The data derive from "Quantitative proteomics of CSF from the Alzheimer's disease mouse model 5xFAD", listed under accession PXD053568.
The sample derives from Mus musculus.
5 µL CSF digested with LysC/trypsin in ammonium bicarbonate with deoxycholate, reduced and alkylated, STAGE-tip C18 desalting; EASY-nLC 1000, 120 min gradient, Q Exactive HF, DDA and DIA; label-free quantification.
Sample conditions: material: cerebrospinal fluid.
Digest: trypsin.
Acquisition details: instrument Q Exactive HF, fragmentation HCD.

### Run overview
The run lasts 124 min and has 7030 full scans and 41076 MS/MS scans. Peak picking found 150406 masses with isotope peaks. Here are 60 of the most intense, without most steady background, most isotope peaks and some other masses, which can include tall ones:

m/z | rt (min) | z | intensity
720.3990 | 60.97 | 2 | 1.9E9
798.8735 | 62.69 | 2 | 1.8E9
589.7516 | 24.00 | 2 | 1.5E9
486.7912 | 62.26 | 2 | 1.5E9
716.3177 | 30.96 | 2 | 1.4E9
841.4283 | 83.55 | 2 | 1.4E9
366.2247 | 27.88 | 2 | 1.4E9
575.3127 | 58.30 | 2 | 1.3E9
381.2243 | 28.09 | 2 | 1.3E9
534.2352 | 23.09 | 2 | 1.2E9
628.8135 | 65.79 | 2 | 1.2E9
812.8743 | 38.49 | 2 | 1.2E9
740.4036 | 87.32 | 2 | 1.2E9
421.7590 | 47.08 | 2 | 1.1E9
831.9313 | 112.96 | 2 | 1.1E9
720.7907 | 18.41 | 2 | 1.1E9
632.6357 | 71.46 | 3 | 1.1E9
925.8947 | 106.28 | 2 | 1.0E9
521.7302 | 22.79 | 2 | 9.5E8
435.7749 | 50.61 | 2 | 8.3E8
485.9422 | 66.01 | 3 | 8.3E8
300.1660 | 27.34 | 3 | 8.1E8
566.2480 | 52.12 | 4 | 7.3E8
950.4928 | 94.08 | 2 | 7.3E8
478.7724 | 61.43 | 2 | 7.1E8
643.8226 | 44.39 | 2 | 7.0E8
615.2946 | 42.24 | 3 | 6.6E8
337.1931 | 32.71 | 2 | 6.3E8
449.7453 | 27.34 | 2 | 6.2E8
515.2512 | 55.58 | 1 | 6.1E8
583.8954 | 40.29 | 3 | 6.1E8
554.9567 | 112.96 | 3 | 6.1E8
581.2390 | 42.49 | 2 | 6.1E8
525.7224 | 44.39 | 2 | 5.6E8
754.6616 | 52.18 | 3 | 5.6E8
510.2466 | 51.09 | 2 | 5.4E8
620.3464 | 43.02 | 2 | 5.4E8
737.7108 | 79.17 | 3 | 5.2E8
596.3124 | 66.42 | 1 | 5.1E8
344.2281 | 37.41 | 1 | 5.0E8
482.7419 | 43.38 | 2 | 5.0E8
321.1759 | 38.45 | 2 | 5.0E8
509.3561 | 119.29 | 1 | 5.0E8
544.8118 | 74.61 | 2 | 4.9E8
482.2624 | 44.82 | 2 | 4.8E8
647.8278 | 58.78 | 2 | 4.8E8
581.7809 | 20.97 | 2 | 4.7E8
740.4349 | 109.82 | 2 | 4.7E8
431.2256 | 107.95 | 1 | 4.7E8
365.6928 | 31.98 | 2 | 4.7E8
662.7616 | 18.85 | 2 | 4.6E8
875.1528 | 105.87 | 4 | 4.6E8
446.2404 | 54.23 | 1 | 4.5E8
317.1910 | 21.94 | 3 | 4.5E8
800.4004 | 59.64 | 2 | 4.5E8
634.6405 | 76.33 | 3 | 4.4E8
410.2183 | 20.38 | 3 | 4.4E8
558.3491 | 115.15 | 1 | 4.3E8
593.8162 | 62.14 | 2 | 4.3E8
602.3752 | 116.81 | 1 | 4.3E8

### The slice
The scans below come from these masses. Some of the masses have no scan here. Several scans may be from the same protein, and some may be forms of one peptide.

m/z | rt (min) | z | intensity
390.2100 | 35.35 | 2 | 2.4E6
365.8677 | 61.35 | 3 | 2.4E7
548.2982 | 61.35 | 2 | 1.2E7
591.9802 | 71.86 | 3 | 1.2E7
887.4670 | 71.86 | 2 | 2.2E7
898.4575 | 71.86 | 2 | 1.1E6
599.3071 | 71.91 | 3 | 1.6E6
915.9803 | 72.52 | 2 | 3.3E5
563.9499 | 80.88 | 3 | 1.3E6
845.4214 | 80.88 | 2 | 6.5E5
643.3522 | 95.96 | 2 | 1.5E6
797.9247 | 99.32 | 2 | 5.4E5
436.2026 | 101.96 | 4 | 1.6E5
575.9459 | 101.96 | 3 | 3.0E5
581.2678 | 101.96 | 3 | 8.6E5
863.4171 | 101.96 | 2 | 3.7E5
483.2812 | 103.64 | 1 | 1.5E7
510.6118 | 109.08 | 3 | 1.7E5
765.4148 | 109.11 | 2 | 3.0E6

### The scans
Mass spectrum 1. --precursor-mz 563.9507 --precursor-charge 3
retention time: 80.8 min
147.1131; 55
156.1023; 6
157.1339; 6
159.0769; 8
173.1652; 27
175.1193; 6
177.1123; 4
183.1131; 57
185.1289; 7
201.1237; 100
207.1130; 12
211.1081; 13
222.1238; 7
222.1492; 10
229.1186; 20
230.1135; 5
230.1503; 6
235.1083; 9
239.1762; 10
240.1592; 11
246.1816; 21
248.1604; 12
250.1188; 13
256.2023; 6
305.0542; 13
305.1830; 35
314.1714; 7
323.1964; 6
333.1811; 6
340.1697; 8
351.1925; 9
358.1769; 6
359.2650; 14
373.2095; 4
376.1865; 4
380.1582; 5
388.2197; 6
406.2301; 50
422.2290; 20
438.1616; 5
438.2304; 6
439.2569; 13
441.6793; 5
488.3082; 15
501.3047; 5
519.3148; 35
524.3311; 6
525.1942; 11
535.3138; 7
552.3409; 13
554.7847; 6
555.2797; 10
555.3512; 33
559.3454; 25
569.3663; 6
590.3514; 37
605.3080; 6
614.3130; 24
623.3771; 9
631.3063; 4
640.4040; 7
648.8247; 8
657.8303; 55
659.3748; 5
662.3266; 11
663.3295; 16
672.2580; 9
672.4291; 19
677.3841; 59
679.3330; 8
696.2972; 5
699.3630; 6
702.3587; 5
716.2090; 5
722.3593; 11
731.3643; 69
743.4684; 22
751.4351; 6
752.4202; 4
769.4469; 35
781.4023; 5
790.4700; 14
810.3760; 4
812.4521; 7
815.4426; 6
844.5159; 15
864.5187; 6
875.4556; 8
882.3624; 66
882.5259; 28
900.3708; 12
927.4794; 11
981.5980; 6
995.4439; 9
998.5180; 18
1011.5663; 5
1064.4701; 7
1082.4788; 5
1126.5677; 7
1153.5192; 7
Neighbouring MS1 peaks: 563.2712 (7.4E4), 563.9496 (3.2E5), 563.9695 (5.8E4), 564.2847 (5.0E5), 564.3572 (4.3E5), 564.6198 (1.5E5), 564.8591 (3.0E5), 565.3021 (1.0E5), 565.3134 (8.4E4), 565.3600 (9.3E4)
Rank 1: EVFSTQADLSAITGTK + a sodium ion in place of a proton (+21.982 Da) (site open)
ID confidence: probable
Protein: Serine protease inhibitor A3N (Serpina3n, Q91WP6) (or a close relative)
Fragment assignments: {"y1": 147.11, "internal-AI-CO": 157.13, "internal-SA": 159.08, "internal-AI": 185.13, "a2": 201.12, "internal-FS-CO": 207.11, "b2-H2O": 211.11, "b2": 229.12, "internal-TQ": 230.11, "y2-H2O": 230.15, "internal-FS": 235.11, "y2": 248.16, "y3": 305.18, "b3-H2O": 358.18, "internal-SAIT": 373.21, "b3": 376.19, "y4-H2O": 388.22, "y4": 406.23, "internal-TQAD[+21.9819]": 438.16, "y5-H2O": 501.30, "y5": 519.31, "y11-H2O(2+)": 554.78, "y11-NH3(2+)": 555.28, "y6": 590.35, "y12-H2O(2+)": 605.31, "y12(2+)": 614.31, "y13-H2O(2+)": 648.82, "y13(2+)": 657.83, "y7-H2O": 659.37, "y7": 677.38, "y14-H2O(2+)": 722.36, "y14(2+)": 731.36, "y8": 790.47, "b8-H2O": 882.36, "b8": 900.37, "y9": 927.48, "b9-H2O": 995.44, "y10": 998.52, "b10-H2O": 1082.48, "y11": 1126.57, "b11-H2O": 1153.52}

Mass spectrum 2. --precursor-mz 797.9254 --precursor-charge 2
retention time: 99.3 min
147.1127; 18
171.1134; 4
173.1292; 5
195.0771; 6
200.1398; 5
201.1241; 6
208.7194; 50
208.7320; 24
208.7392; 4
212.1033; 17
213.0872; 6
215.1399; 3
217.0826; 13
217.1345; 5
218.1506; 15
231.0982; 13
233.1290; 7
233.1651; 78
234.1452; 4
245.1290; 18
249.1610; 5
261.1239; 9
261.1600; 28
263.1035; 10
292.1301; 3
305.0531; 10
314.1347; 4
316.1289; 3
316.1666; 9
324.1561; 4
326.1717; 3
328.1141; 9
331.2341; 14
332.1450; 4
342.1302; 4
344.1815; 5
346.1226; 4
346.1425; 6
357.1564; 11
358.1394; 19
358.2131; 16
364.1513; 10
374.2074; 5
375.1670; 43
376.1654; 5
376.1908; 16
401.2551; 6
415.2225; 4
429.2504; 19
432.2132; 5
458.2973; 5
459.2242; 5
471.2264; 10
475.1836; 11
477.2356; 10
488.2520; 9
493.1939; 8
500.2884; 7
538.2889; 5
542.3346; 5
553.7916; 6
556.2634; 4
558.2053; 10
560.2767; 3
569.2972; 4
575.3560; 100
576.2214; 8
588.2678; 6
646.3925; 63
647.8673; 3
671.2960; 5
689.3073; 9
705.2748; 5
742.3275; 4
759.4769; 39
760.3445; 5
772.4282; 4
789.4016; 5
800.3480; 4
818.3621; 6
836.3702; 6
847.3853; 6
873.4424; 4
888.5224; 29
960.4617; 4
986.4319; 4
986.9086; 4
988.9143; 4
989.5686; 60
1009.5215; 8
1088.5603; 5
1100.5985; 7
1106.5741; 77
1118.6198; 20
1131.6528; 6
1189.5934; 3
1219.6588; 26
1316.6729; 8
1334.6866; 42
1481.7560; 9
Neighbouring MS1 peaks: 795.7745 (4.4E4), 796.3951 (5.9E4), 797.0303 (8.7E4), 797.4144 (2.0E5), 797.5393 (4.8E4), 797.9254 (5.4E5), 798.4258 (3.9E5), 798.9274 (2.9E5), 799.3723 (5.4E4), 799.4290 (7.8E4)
Rank 1: IFDTETEIAPFIAK
ID confidence: secure
Protein: Serine protease inhibitor A3N (Serpina3n, Q91WP6)
Fragment assignments: {"y1": 147.11, "y2-H2O": 200.14, "y2-NH3": 201.12, "internal-TE-H2O": 213.09, "internal-DT": 217.08, "internal-PF-CO": 217.13, "y2": 218.15, "internal-TE": 231.10, "a2": 233.17, "internal-PF": 245.13, "b2": 261.16, "internal-FD": 263.10, "internal-TET-H2O": 314.13, "internal-APF": 316.17, "internal-TEI-H2O": 326.17, "internal-DTE-H2O": 328.11, "y3": 331.23, "internal-TET": 332.15, "internal-TEI": 344.18, "internal-DTE": 346.12, "internal-FDT-H2O": 346.14, "internal-PFI": 358.21, "internal-FDT": 364.15, "b3": 376.19, "internal-TEIA": 415.22, "internal-IAPF": 429.25, "b4-H2O": 459.22, "b4": 477.24, "internal-FDTE": 493.19, "y5": 575.36, "b5-H2O": 588.27, "y6": 646.39, "y7": 759.48, "b7-H2O": 818.36, "b7": 836.37, "y8": 888.52, "y9": 989.57, "y10-H2O": 1100.60, "y10": 1118.62, "y11": 1219.66, "y12-H2O": 1316.67, "y12": 1334.69, "y13": 1481.76}

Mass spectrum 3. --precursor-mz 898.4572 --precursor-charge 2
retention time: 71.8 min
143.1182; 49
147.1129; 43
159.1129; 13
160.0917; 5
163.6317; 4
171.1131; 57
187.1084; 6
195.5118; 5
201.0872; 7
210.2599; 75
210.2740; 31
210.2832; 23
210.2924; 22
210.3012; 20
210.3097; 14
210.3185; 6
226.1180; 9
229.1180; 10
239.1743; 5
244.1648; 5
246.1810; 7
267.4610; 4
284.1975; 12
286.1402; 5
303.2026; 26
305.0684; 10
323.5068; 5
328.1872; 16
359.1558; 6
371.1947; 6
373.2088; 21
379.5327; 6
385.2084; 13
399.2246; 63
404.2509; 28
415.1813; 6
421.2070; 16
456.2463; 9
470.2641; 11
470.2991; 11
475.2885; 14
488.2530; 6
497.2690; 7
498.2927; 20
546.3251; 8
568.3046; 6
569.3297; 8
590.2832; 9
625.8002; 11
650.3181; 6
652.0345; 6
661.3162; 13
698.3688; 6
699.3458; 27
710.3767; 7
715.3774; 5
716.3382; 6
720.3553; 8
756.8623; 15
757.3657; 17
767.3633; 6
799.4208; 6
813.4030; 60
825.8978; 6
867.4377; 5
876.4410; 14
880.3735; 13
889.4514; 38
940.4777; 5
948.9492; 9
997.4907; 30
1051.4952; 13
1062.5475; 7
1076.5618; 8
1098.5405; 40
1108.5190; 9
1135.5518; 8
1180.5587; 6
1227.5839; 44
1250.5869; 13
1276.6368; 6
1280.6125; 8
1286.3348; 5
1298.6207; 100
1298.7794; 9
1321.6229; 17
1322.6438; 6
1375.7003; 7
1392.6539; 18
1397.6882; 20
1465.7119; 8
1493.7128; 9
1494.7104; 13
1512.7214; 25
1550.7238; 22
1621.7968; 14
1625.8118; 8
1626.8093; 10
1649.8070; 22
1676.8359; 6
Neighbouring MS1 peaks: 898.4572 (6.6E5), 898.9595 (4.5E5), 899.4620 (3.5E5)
Rank 1: AVLDVAETGTEAAAATGVK + a sodium ion in place of a proton (+21.982 Da) (site open)
ID confidence: probable
Protein: Serine protease inhibitor A3N (Serpina3n, Q91WP6)
Fragment assignments: {"a2": 143.12, "y1": 147.11, "b2": 171.11, "internal-AE": 201.09, "internal-LD": 229.12, "y2": 246.18, "b3": 284.20, "internal-DVA": 286.14, "y3": 303.20, "internal-VLD": 328.19, "internal-AETG": 359.16, "b4": 399.22, "y4": 404.25, "internal-DVAE": 415.18, "a5": 470.30, "y5": 475.29, "b5": 498.29, "y6": 546.33, "b6": 569.33, "b7": 698.37, "y15(2+)": 699.35, "y16(2+)": 756.86, "y16(2+) 13C": 757.37, "b8": 799.42, "y17(2+)": 813.40, "parent-H2O(2+)": 889.45, "y10": 940.48, "y11": 997.49, "y12": 1098.54, "b11": 1108.52, "y13": 1227.58, "b13": 1250.59, "y14-H2O": 1280.61, "y14": 1298.62, "b14": 1321.62, "b15": 1392.65, "y15": 1397.69, "a16": 1465.71, "b16": 1493.71, "y16-H2O": 1494.71, "y16": 1512.72, "b17": 1550.72, "a18": 1621.80, "y17": 1625.81, "y17 13C": 1626.81, "b18": 1649.81}

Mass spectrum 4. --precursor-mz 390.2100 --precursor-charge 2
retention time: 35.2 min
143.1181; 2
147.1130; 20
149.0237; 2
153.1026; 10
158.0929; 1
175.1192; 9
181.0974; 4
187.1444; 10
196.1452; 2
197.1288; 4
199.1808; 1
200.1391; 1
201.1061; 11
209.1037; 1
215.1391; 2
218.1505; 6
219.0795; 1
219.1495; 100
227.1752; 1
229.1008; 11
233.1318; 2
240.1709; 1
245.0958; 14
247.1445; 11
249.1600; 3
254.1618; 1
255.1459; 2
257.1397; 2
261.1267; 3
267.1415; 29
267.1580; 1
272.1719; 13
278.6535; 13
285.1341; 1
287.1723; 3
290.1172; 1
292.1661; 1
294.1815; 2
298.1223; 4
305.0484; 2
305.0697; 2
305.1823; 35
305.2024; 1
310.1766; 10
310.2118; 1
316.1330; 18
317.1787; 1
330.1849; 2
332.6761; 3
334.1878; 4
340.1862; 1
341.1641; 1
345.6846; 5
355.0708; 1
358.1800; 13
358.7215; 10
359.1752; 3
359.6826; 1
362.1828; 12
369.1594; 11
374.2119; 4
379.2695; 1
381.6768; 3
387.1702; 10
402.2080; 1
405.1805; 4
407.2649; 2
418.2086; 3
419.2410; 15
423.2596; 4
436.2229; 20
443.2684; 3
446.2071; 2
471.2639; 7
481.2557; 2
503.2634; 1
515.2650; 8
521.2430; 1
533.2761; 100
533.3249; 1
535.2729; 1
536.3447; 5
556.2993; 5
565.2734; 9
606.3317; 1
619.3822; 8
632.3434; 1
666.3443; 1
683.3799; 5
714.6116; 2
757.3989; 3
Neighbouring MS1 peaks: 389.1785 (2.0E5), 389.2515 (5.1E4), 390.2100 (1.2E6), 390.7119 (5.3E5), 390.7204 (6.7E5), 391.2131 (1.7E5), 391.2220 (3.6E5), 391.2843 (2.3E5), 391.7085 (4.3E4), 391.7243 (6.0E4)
Rank 1: FVPMSAK
ID confidence: secure
Protein: Serine protease inhibitor A3N (Serpina3n, Q91WP6)
Fragment assignments: {"y1": 147.11, "internal-VP": 197.13, "y2-H2O": 200.14, "internal-PM-CO": 201.11, "y2": 218.15, "internal-MS": 219.08, "a2": 219.15, "internal-PM": 229.10, "b2": 247.14, "y5(2+)": 267.14, "y3-H2O": 287.17, "internal-MSA": 290.12, "internal-PMS-H2O": 298.12, "y3": 305.18, "internal-PMS": 316.13, "internal-PMSA": 387.17, "y4-H2O": 418.21, "y4": 436.22, "y5-H2O": 515.27, "y5": 533.28, "y6": 632.34}

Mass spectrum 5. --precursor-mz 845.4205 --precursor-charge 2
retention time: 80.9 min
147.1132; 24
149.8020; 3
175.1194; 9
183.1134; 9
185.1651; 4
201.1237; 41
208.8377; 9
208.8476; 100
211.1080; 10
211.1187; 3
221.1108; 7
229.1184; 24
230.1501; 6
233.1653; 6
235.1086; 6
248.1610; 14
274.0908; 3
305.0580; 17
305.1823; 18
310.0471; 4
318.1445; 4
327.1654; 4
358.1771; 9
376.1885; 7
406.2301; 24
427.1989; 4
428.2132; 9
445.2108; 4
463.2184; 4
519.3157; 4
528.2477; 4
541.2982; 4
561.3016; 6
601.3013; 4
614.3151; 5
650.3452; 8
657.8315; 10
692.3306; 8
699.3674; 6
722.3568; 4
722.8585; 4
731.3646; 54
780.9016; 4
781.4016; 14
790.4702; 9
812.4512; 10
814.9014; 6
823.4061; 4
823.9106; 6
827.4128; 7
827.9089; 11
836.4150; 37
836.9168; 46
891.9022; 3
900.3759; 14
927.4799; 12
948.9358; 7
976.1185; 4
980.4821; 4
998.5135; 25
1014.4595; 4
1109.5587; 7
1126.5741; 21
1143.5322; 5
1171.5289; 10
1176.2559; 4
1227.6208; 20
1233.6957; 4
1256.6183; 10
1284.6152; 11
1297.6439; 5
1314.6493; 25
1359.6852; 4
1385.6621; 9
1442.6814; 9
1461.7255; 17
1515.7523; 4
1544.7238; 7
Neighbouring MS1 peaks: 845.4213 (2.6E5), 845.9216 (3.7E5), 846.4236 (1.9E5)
The same neutral mass as scan 1, in a different charge state and at about the same time. Shared peaks include scan 1's y5, y8, y9, y10, y11, y12(2+), y13(2+) and y14(2+).
Rank 1: EVFSTQADLSAITGTK, carrying a sodium ion in place of a proton (+21.982 Da) at an undetermined site
ID confidence: probable
Protein: Serine protease inhibitor A3N (Serpina3n, Q91WP6) (or a close relative)
Fragment assignments: {"y1": 147.11, "a2": 201.12, "b2-H2O": 211.11, "b2": 229.12, "y2-H2O": 230.15, "internal-FS": 235.11, "y2": 248.16, "y3": 305.18, "b3-H2O": 358.18, "b3": 376.19, "y4": 406.23, "b4-H2O": 445.21, "b4": 463.22, "y5": 519.32, "y12(2+)": 614.32, "y13(2+)": 657.83, "b6": 692.33, "y14-H2O(2+)": 722.36, "y14-NH3(2+)": 722.86, "y14(2+)": 731.36, "y15(2+)": 780.90, "y8": 790.47, "parent-H2O(2+)": 836.42, "parent-NH3(2+)": 836.92, "b8": 900.38, "y9": 927.48, "y10": 998.51, "y11-NH3": 1109.56, "y11": 1126.57, "a11": 1143.53, "b11": 1171.53, "y12": 1227.62, "a12": 1256.62, "b12": 1284.62, "y13": 1314.65, "b13": 1385.66, "b14": 1442.68, "y14": 1461.73}

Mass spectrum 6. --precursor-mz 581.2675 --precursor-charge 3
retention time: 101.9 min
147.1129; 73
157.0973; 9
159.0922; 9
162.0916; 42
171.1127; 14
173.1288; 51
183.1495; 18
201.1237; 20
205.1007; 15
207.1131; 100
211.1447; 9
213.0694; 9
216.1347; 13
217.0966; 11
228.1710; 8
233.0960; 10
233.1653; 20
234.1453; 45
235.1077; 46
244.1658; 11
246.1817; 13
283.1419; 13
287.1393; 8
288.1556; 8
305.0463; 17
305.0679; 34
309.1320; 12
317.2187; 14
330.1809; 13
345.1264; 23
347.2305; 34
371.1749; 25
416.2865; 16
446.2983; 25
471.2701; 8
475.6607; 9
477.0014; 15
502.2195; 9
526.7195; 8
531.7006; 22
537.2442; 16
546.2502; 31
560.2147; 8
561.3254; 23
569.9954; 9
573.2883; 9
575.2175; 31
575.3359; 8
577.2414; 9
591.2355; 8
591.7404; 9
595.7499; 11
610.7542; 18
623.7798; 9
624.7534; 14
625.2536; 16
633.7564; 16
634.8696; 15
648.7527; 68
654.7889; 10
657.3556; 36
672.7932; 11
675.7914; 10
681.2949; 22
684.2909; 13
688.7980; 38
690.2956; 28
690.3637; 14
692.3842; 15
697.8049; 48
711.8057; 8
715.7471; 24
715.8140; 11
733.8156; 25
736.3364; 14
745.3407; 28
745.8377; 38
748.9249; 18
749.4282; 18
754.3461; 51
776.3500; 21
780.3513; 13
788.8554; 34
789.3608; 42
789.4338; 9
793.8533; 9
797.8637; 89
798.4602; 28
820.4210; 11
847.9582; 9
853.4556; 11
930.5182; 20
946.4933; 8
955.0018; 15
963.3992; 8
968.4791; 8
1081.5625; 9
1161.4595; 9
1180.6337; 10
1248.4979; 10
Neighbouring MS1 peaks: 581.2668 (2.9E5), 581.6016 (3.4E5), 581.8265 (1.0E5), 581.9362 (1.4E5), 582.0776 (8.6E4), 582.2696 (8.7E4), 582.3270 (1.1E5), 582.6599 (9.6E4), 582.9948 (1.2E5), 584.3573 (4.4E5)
Rank 1: FSISTDYSLEDVLSK with a calcium ion in place of two protons (+37.947 Da) (unlocalised)
ID confidence: probable
Protein: Serine protease inhibitor A3N (Serpina3n, Q91WP6)
Fragment assignments: {"y1": 147.11, "a2": 207.11, "y2-H2O": 216.13, "b2-H2O": 217.10, "y2": 234.15, "b2": 235.11, "internal-SIS": 288.16, "b3-H2O": 330.18, "y3": 347.23, "y4": 446.30, "y5": 561.33, "y12-H2O(2+)": 688.80, "y6": 690.36, "y12(2+)": 697.80, "y13-H2O(2+)": 745.34, "y13-NH3(2+)": 745.84, "y13(2+)": 754.35, "y14-H2O(2+)": 788.86, "y14-H2O(2+) 13C": 789.36, "y14(2+)": 797.86}

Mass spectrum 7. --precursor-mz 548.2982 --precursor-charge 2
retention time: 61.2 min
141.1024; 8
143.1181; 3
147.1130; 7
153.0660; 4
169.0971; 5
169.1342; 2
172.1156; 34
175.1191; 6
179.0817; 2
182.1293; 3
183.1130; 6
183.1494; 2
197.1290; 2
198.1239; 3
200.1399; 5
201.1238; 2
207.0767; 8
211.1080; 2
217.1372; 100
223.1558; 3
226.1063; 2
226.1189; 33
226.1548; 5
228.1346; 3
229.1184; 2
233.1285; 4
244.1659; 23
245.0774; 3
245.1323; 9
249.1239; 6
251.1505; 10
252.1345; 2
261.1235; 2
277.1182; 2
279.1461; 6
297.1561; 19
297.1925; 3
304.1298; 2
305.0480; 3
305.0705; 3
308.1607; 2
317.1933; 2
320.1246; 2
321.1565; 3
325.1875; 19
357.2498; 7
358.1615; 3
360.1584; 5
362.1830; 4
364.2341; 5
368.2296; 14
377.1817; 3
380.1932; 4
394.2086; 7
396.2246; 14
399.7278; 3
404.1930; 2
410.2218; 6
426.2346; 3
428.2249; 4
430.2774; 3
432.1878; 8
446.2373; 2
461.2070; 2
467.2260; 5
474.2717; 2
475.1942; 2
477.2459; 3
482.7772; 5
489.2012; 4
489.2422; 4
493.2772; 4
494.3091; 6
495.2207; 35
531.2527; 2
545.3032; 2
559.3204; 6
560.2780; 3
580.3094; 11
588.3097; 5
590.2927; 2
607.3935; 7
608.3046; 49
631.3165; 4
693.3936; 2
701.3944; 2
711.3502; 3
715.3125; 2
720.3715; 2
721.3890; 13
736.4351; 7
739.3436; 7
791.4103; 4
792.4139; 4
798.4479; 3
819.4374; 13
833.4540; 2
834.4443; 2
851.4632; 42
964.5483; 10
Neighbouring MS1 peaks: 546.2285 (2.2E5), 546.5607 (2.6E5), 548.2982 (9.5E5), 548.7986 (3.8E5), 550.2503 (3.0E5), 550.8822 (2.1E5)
Rank 1: MIDELHLPK
ID confidence: secure
Protein: Serine protease inhibitor A3N (Serpina3n, Q91WP6)
Fragment assignments: {"y1": 147.11, "a2": 217.14, "y2-H2O": 226.15, "y2": 244.17, "b2": 245.13, "y3": 357.25, "internal-IDE": 358.16, "b3": 360.16, "internal-ELH-H2O": 362.18, "internal-LHL": 364.23, "internal-ELH": 380.19, "y7(2+)": 426.23, "a4": 461.21, "y8(2+)": 482.78, "b4": 489.20, "internal-ELHL": 493.28, "y4": 494.31, "internal-DELH": 495.22, "y5": 607.39, "a6": 711.35, "y6": 736.44, "b6": 739.34, "y7-H2O": 833.45, "y7-NH3": 834.44, "y7": 851.46, "y8": 964.55}

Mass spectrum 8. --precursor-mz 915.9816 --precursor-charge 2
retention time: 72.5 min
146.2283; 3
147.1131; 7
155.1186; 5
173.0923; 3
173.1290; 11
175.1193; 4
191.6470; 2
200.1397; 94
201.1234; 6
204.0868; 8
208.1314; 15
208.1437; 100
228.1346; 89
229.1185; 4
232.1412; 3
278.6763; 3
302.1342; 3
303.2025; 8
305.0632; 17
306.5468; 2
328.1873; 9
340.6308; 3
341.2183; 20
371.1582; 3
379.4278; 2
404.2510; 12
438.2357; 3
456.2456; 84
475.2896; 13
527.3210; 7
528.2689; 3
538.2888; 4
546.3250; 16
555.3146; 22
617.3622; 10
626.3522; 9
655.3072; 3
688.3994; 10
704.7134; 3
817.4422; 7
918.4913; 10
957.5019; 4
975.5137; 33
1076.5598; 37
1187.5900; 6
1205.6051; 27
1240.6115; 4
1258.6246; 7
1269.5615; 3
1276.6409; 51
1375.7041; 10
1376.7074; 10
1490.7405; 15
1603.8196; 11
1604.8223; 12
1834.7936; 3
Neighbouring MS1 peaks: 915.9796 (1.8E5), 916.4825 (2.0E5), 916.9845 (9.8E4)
Against scan 3, this peptide measures about 35.05 Da heavier. The peaks in common include scan 3's y1, y3, y4, y5 and y6. Moved by the same mass: that scan's y10 to 975.51 (y11 here).
Rank 1: [+57.0215]-AVLDVAETGTEAAAATGVK
ID confidence: favoured
Protein: Serine protease inhibitor A3N (Serpina3n, Q91WP6), if the peptide is right
Fragment assignments: {"y1": 147.11, "internal-AT": 173.09, "a2": 200.14, "internal-LD-CO": 201.12, "b2": 228.13, "internal-LD": 229.12, "internal-AET": 302.13, "y3": 303.20, "internal-VLD": 328.19, "b3": 341.22, "y4": 404.25, "b4-H2O": 438.24, "b4": 456.25, "y5": 475.29, "a5": 527.32, "y6": 546.33, "b5": 555.31, "y7": 617.36, "b6": 626.35, "y8": 688.40, "y9": 817.44, "y10": 918.49, "y11-H2O": 957.50, "y11": 975.51, "y12": 1076.56, "y13-H2O": 1187.59, "y13": 1205.61, "y14-H2O": 1258.62, "y14": 1276.64, "y15": 1375.70, "y15 13C": 1376.71, "y16": 1490.74, "y17": 1603.82, "y17 13C": 1604.82}

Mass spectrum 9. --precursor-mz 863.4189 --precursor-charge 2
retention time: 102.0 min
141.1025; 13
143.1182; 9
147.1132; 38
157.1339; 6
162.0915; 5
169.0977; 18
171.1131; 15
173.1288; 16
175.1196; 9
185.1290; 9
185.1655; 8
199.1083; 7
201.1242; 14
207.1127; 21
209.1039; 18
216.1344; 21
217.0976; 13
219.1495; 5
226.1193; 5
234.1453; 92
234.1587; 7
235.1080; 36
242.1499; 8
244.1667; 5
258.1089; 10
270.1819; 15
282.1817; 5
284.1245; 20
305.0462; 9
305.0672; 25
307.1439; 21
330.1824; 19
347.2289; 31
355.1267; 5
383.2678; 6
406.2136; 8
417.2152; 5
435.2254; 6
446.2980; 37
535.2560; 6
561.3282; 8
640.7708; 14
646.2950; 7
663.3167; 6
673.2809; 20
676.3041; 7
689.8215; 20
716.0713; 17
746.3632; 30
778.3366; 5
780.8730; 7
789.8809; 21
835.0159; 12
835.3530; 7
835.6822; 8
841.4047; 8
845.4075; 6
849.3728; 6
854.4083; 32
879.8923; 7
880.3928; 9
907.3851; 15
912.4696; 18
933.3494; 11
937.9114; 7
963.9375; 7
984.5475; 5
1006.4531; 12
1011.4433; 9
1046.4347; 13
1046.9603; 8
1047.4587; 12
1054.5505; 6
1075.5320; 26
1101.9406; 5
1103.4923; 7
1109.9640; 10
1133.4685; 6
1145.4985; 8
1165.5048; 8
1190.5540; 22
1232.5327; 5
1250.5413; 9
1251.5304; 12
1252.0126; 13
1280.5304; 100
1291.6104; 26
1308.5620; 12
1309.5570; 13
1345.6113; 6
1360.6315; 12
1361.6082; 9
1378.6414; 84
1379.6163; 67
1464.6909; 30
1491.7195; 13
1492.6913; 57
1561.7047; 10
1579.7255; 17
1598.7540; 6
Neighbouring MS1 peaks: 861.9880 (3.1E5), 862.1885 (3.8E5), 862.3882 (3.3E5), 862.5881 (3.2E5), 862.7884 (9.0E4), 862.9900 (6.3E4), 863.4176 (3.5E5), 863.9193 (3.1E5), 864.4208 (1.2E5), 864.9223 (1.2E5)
Against scan 6, this peptide measures about 15.96 Da lighter. Recurring here: that scan's b2, y1, y2, y3, y4 and y5. Shifted by that mass, divided by the ion's charge: scan 6's y12(2+) to 689.82, y13(2+) to 746.36, y14(2+) to 789.88.
Rank 1: FSISTDYSLEDVLSK with a sodium ion in place of a proton (+21.982 Da) (unlocalised)
ID confidence: probable
Protein: Serine protease inhibitor A3N (Serpina3n, Q91WP6)
Fragment assignments: {"y1": 147.11, "internal-SI-CO": 173.13, "internal-SI": 201.12, "a2": 207.11, "y2-H2O": 216.13, "b2-H2O": 217.10, "y2": 234.15, "b2": 235.11, "b3-H2O": 330.18, "y3": 347.23, "b4-H2O": 417.22, "b4": 435.23, "y4": 446.30, "y5": 561.33, "y12(2+)": 689.82, "y13(2+)": 746.36, "y14-H2O(2+)": 780.87, "y14(2+)": 789.88, "parent-H2O(2+)": 854.41, "y8": 912.47, "y9": 1075.53, "b10": 1165.50, "y10": 1190.55, "b11": 1280.53, "y11": 1291.61, "y12-H2O": 1360.63, "y12": 1378.64, "b12": 1379.62, "a13": 1464.69, "y13": 1491.72, "b13": 1492.69, "b14-H2O": 1561.70, "b14": 1579.73}

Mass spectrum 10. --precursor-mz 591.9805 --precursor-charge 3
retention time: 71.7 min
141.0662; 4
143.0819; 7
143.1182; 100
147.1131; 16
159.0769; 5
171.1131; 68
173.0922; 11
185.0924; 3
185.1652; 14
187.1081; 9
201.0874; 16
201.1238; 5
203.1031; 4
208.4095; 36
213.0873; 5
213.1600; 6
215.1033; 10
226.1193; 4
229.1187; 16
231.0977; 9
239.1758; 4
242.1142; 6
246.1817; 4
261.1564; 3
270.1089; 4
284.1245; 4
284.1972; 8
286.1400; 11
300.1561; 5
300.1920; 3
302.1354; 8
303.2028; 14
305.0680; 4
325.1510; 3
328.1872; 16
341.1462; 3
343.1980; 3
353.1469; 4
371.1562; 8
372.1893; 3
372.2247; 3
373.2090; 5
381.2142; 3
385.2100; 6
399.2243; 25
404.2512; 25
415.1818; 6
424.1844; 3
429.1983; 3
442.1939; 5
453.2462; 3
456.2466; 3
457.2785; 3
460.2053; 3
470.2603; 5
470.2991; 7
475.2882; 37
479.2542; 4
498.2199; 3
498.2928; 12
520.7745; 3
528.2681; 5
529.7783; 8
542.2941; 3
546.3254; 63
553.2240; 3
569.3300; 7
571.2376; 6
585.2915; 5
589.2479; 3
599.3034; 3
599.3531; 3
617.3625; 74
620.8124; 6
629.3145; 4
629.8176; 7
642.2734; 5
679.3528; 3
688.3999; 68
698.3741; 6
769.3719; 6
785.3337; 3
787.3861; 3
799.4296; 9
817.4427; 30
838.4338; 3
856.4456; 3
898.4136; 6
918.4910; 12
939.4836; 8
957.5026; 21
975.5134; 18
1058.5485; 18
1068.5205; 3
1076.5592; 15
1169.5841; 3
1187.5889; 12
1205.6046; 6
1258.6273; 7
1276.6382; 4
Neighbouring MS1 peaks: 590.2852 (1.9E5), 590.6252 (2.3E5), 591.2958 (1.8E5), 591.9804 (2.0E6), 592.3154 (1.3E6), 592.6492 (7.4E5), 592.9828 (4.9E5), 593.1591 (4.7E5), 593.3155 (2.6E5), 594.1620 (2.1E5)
Compared with scan 3, this peptide measures about 21.98 Da lighter. The peaks in common include that scan's b6, b7, y1, y2, y3, y4, y5 and y6. Moved by the same mass: that scan's y10 to 918.49, y11 to 975.51, y12 to 1076.56, y13 to 1205.60, y14 to 1276.64.
Rank 1: AVLDVAETGTEAAAATGVK
ID confidence: secure
Protein: Serine protease inhibitor A3N (Serpina3n, Q91WP6)
Fragment assignments: {"internal-TG-H2O": 141.07, "internal-AA": 143.08, "a2": 143.12, "y1": 147.11, "internal-TG": 159.08, "b2": 171.11, "internal-AT": 173.09, "internal-VL-CO": 185.17, "internal-DV-CO": 187.11, "internal-AE": 201.09, "internal-LD-CO": 201.12, "internal-ET-CO": 203.10, "internal-ET-H2O": 213.09, "internal-VL": 213.16, "internal-DV": 215.10, "internal-LD": 229.12, "internal-ET": 231.10, "y2": 246.18, "internal-AET-H2O": 284.12, "b3": 284.20, "internal-DVA": 286.14, "internal-VAE": 300.16, "internal-AET": 302.14, "y3": 303.20, "internal-VLD": 328.19, "b4-H2O": 381.21, "b4": 399.22, "y4": 404.25, "internal-DVAE": 415.18, "y5-H2O": 457.28, "a5": 470.30, "y5": 475.29, "y11-H2O(2+)": 479.25, "b5": 498.29, "y12-H2O(2+)": 529.78, "y6": 546.33, "b6": 569.33, "y7-H2O": 599.35, "y7": 617.36, "y14-H2O(2+)": 629.82, "y15-H2O(2+)": 679.35, "y8": 688.40, "b7": 698.37, "y9": 817.44, "b9-H2O": 838.43, "b9": 856.45, "y10": 918.49, "b10-H2O": 939.48, "y11": 975.51, "y12-H2O": 1058.55, "b11-H2O": 1068.52, "y12": 1076.56, "y13-H2O": 1187.59, "y13": 1205.60, "y14-H2O": 1258.63, "y14": 1276.64}

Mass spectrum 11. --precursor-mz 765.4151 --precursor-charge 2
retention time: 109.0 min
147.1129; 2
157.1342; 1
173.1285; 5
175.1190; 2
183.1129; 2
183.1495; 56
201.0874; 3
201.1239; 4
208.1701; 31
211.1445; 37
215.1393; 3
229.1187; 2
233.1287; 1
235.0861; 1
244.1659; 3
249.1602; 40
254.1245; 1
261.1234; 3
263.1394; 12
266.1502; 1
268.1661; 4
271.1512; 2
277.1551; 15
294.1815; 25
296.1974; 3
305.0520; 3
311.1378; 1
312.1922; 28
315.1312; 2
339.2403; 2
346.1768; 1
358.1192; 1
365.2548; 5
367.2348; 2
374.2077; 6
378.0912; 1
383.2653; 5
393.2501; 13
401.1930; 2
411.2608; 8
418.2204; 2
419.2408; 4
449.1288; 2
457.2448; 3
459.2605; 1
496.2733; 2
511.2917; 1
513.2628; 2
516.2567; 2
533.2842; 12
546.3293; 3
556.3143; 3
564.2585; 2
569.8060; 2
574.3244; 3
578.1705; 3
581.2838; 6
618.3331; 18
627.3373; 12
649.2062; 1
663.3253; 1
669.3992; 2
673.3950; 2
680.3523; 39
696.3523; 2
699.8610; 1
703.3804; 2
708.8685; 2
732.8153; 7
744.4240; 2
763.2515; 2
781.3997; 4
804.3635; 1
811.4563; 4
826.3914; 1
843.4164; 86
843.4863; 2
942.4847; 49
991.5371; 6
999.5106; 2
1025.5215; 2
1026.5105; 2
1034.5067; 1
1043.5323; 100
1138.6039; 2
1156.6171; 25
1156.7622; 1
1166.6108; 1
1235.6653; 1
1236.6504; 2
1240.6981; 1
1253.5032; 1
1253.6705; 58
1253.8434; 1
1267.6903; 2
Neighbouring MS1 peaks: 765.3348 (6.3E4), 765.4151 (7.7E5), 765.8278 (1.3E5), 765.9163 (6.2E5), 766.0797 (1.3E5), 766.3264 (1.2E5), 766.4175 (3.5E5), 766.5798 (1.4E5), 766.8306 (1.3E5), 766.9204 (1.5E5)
Rank 1: LYPLTVYFNRPF
ID confidence: secure
Protein: Serine protease inhibitor A3N (Serpina3n, Q91WP6)
Fragment assignments: {"internal-TV-CO": 173.13, "internal-TV-H2O": 183.11, "internal-PL-CO": 183.15, "internal-TV": 201.12, "internal-PL": 211.14, "internal-LT": 215.14, "internal-YP-CO": 233.13, "a2": 249.16, "internal-YP": 261.12, "y2": 263.14, "internal-NR": 271.15, "b2": 277.16, "internal-PLT-H2O": 294.18, "internal-YF": 311.14, "internal-PLT": 312.19, "b3": 374.21, "internal-PLTV": 411.26, "internal-FNR": 418.22, "y3": 419.24, "y8-H2O(2+)": 513.26, "y4-NH3": 516.26, "y4": 533.28, "y9-H2O(2+)": 569.81, "internal-PLTVY": 574.32, "internal-YFNR": 581.28, "y10-H2O(2+)": 618.33, "y10(2+)": 627.34, "y5-NH3": 663.33, "b6-H2O": 669.40, "y5": 680.35, "y11-H2O(2+)": 699.86, "y11(2+)": 708.87, "y6-NH3": 826.39, "y6": 843.42, "y7": 942.48, "y8-H2O": 1025.52, "y8-NH3": 1026.51, "y8": 1043.53, "y9-H2O": 1138.60, "y9": 1156.62, "y10-H2O": 1235.67, "y10-NH3": 1236.65, "y10": 1253.67, "b10": 1267.69}

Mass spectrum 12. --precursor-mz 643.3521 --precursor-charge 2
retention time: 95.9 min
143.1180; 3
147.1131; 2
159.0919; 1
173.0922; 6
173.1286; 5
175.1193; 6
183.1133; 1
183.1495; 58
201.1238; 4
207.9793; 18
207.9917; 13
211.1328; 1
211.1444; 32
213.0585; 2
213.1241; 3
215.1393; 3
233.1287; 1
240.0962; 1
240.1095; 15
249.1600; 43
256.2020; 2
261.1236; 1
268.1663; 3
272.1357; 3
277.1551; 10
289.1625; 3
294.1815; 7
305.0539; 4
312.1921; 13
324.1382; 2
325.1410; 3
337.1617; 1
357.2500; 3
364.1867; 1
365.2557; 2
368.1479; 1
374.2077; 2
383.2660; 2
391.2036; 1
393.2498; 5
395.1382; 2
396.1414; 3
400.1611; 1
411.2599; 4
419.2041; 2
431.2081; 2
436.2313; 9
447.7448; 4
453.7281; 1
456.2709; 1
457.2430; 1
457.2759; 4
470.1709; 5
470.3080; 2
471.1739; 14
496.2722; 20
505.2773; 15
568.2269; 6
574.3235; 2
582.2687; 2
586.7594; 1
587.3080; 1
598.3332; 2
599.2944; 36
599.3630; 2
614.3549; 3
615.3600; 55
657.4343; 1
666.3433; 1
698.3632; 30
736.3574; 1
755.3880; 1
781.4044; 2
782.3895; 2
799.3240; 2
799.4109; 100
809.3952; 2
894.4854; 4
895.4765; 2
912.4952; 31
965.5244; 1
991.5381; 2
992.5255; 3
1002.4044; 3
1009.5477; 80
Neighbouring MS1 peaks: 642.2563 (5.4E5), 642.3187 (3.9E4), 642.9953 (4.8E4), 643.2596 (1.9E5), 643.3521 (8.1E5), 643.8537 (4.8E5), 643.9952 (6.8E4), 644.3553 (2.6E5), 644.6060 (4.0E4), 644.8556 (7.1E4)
Against scan 11, this peptide measures about 244.13 Da lighter. Shared peaks include scan 11's b2 and b3. Shifted by that mass: that scan's y3 to 175.12 (y1 here), y4 to 289.16 (y2 here), y5 to 436.23 (y3 here), y6 to 599.29 (y4 here), y7 to 698.36 (y5 here).
Rank 1: LYPLTVYFNR
ID confidence: secure
Protein: Serine protease inhibitor A3N (Serpina3n, Q91WP6)
Fragment assignments: {"internal-TV-CO": 173.13, "y1": 175.12, "internal-TV-H2O": 183.11, "internal-PL-CO": 183.15, "internal-TV": 201.12, "internal-PL": 211.14, "internal-LT": 215.14, "internal-YP-CO": 233.13, "a2": 249.16, "internal-YP": 261.12, "y2-NH3": 272.14, "b2": 277.16, "y2": 289.16, "internal-PLT-H2O": 294.18, "internal-PLT": 312.19, "internal-TVY": 364.19, "b3": 374.21, "y6-H2O(2+)": 391.20, "internal-PLTV": 411.26, "y3-NH3": 419.20, "y3": 436.23, "y7-H2O(2+)": 447.74, "y8-H2O(2+)": 496.27, "y8(2+)": 505.28, "internal-PLTVY": 574.32, "y4-NH3": 582.27, "y4": 599.29, "y5": 698.36, "y6-H2O": 781.40, "y6-NH3": 782.39, "y6": 799.41, "y7-H2O": 894.49, "y7-NH3": 895.48, "y7": 912.50, "y8-H2O": 991.54, "y8-NH3": 992.53, "y8": 1009.55}

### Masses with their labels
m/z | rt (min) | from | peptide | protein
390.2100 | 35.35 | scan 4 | FVPMSAK | Serpina3n
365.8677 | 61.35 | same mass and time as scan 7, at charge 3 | MIDELHLPK | Serpina3n
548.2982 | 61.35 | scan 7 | MIDELHLPK | Serpina3n
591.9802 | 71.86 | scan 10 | AVLDVAETGTEAAAATGVK | Serpina3n
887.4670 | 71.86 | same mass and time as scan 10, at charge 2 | AVLDVAETGTEAAAATGVK | Serpina3n
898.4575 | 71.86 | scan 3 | AVLDVAETGTEAAAATGVK plus a sodium ion in place of a proton (+21.982 Da), site not determined | Serpina3n
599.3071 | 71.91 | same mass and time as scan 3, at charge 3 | AVLDVAETGTEAAAATGVK and a sodium ion in place of a proton (+21.982 Da), position not fixed by the fragments | Serpina3n
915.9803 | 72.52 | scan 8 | [+57.0215]-AVLDVAETGTEAAAATGVK (uncertain) | Serpina3n, if the peptide is right
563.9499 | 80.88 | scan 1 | EVFSTQADLSAITGTK with a sodium ion in place of a proton (+21.982 Da) (unlocalised) | Serpina3n (or a close relative)
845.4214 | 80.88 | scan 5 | EVFSTQADLSAITGTK plus a sodium ion in place of a proton (+21.982 Da), site not determined | Serpina3n (or a close relative)
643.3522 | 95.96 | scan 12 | LYPLTVYFNR | Serpina3n
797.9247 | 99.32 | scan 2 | IFDTETEIAPFIAK | Serpina3n
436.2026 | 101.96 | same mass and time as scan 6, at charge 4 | FSISTDYSLEDVLSK plus a calcium ion in place of two protons (+37.947 Da), site not determined | Serpina3n
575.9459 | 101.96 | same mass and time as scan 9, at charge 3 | FSISTDYSLEDVLSK plus a sodium ion in place of a proton (+21.982 Da), site not determined | Serpina3n
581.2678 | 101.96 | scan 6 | FSISTDYSLEDVLSK and a calcium ion in place of two protons (+37.947 Da), position not fixed by the fragments | Serpina3n
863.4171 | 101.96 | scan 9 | FSISTDYSLEDVLSK with a sodium ion in place of a proton (+21.982 Da) (unlocalised) | Serpina3n
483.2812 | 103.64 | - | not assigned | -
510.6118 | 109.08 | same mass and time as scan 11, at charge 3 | LYPLTVYFNRPF | Serpina3n
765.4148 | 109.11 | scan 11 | LYPLTVYFNRPF | Serpina3n

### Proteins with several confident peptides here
- Scans 1, 2, 3, 4, 5, 6, 7, 9, 10, 11 and 12: 8 peptides of Serine protease inhibitor A3N (Serpina3n, Q91WP6). These scans cover residues 305-328, 333-348, 359-396 and 400-413 of its 418 residues. 1 of the peptides could also come from a close relative. Scan 8 may belong here too.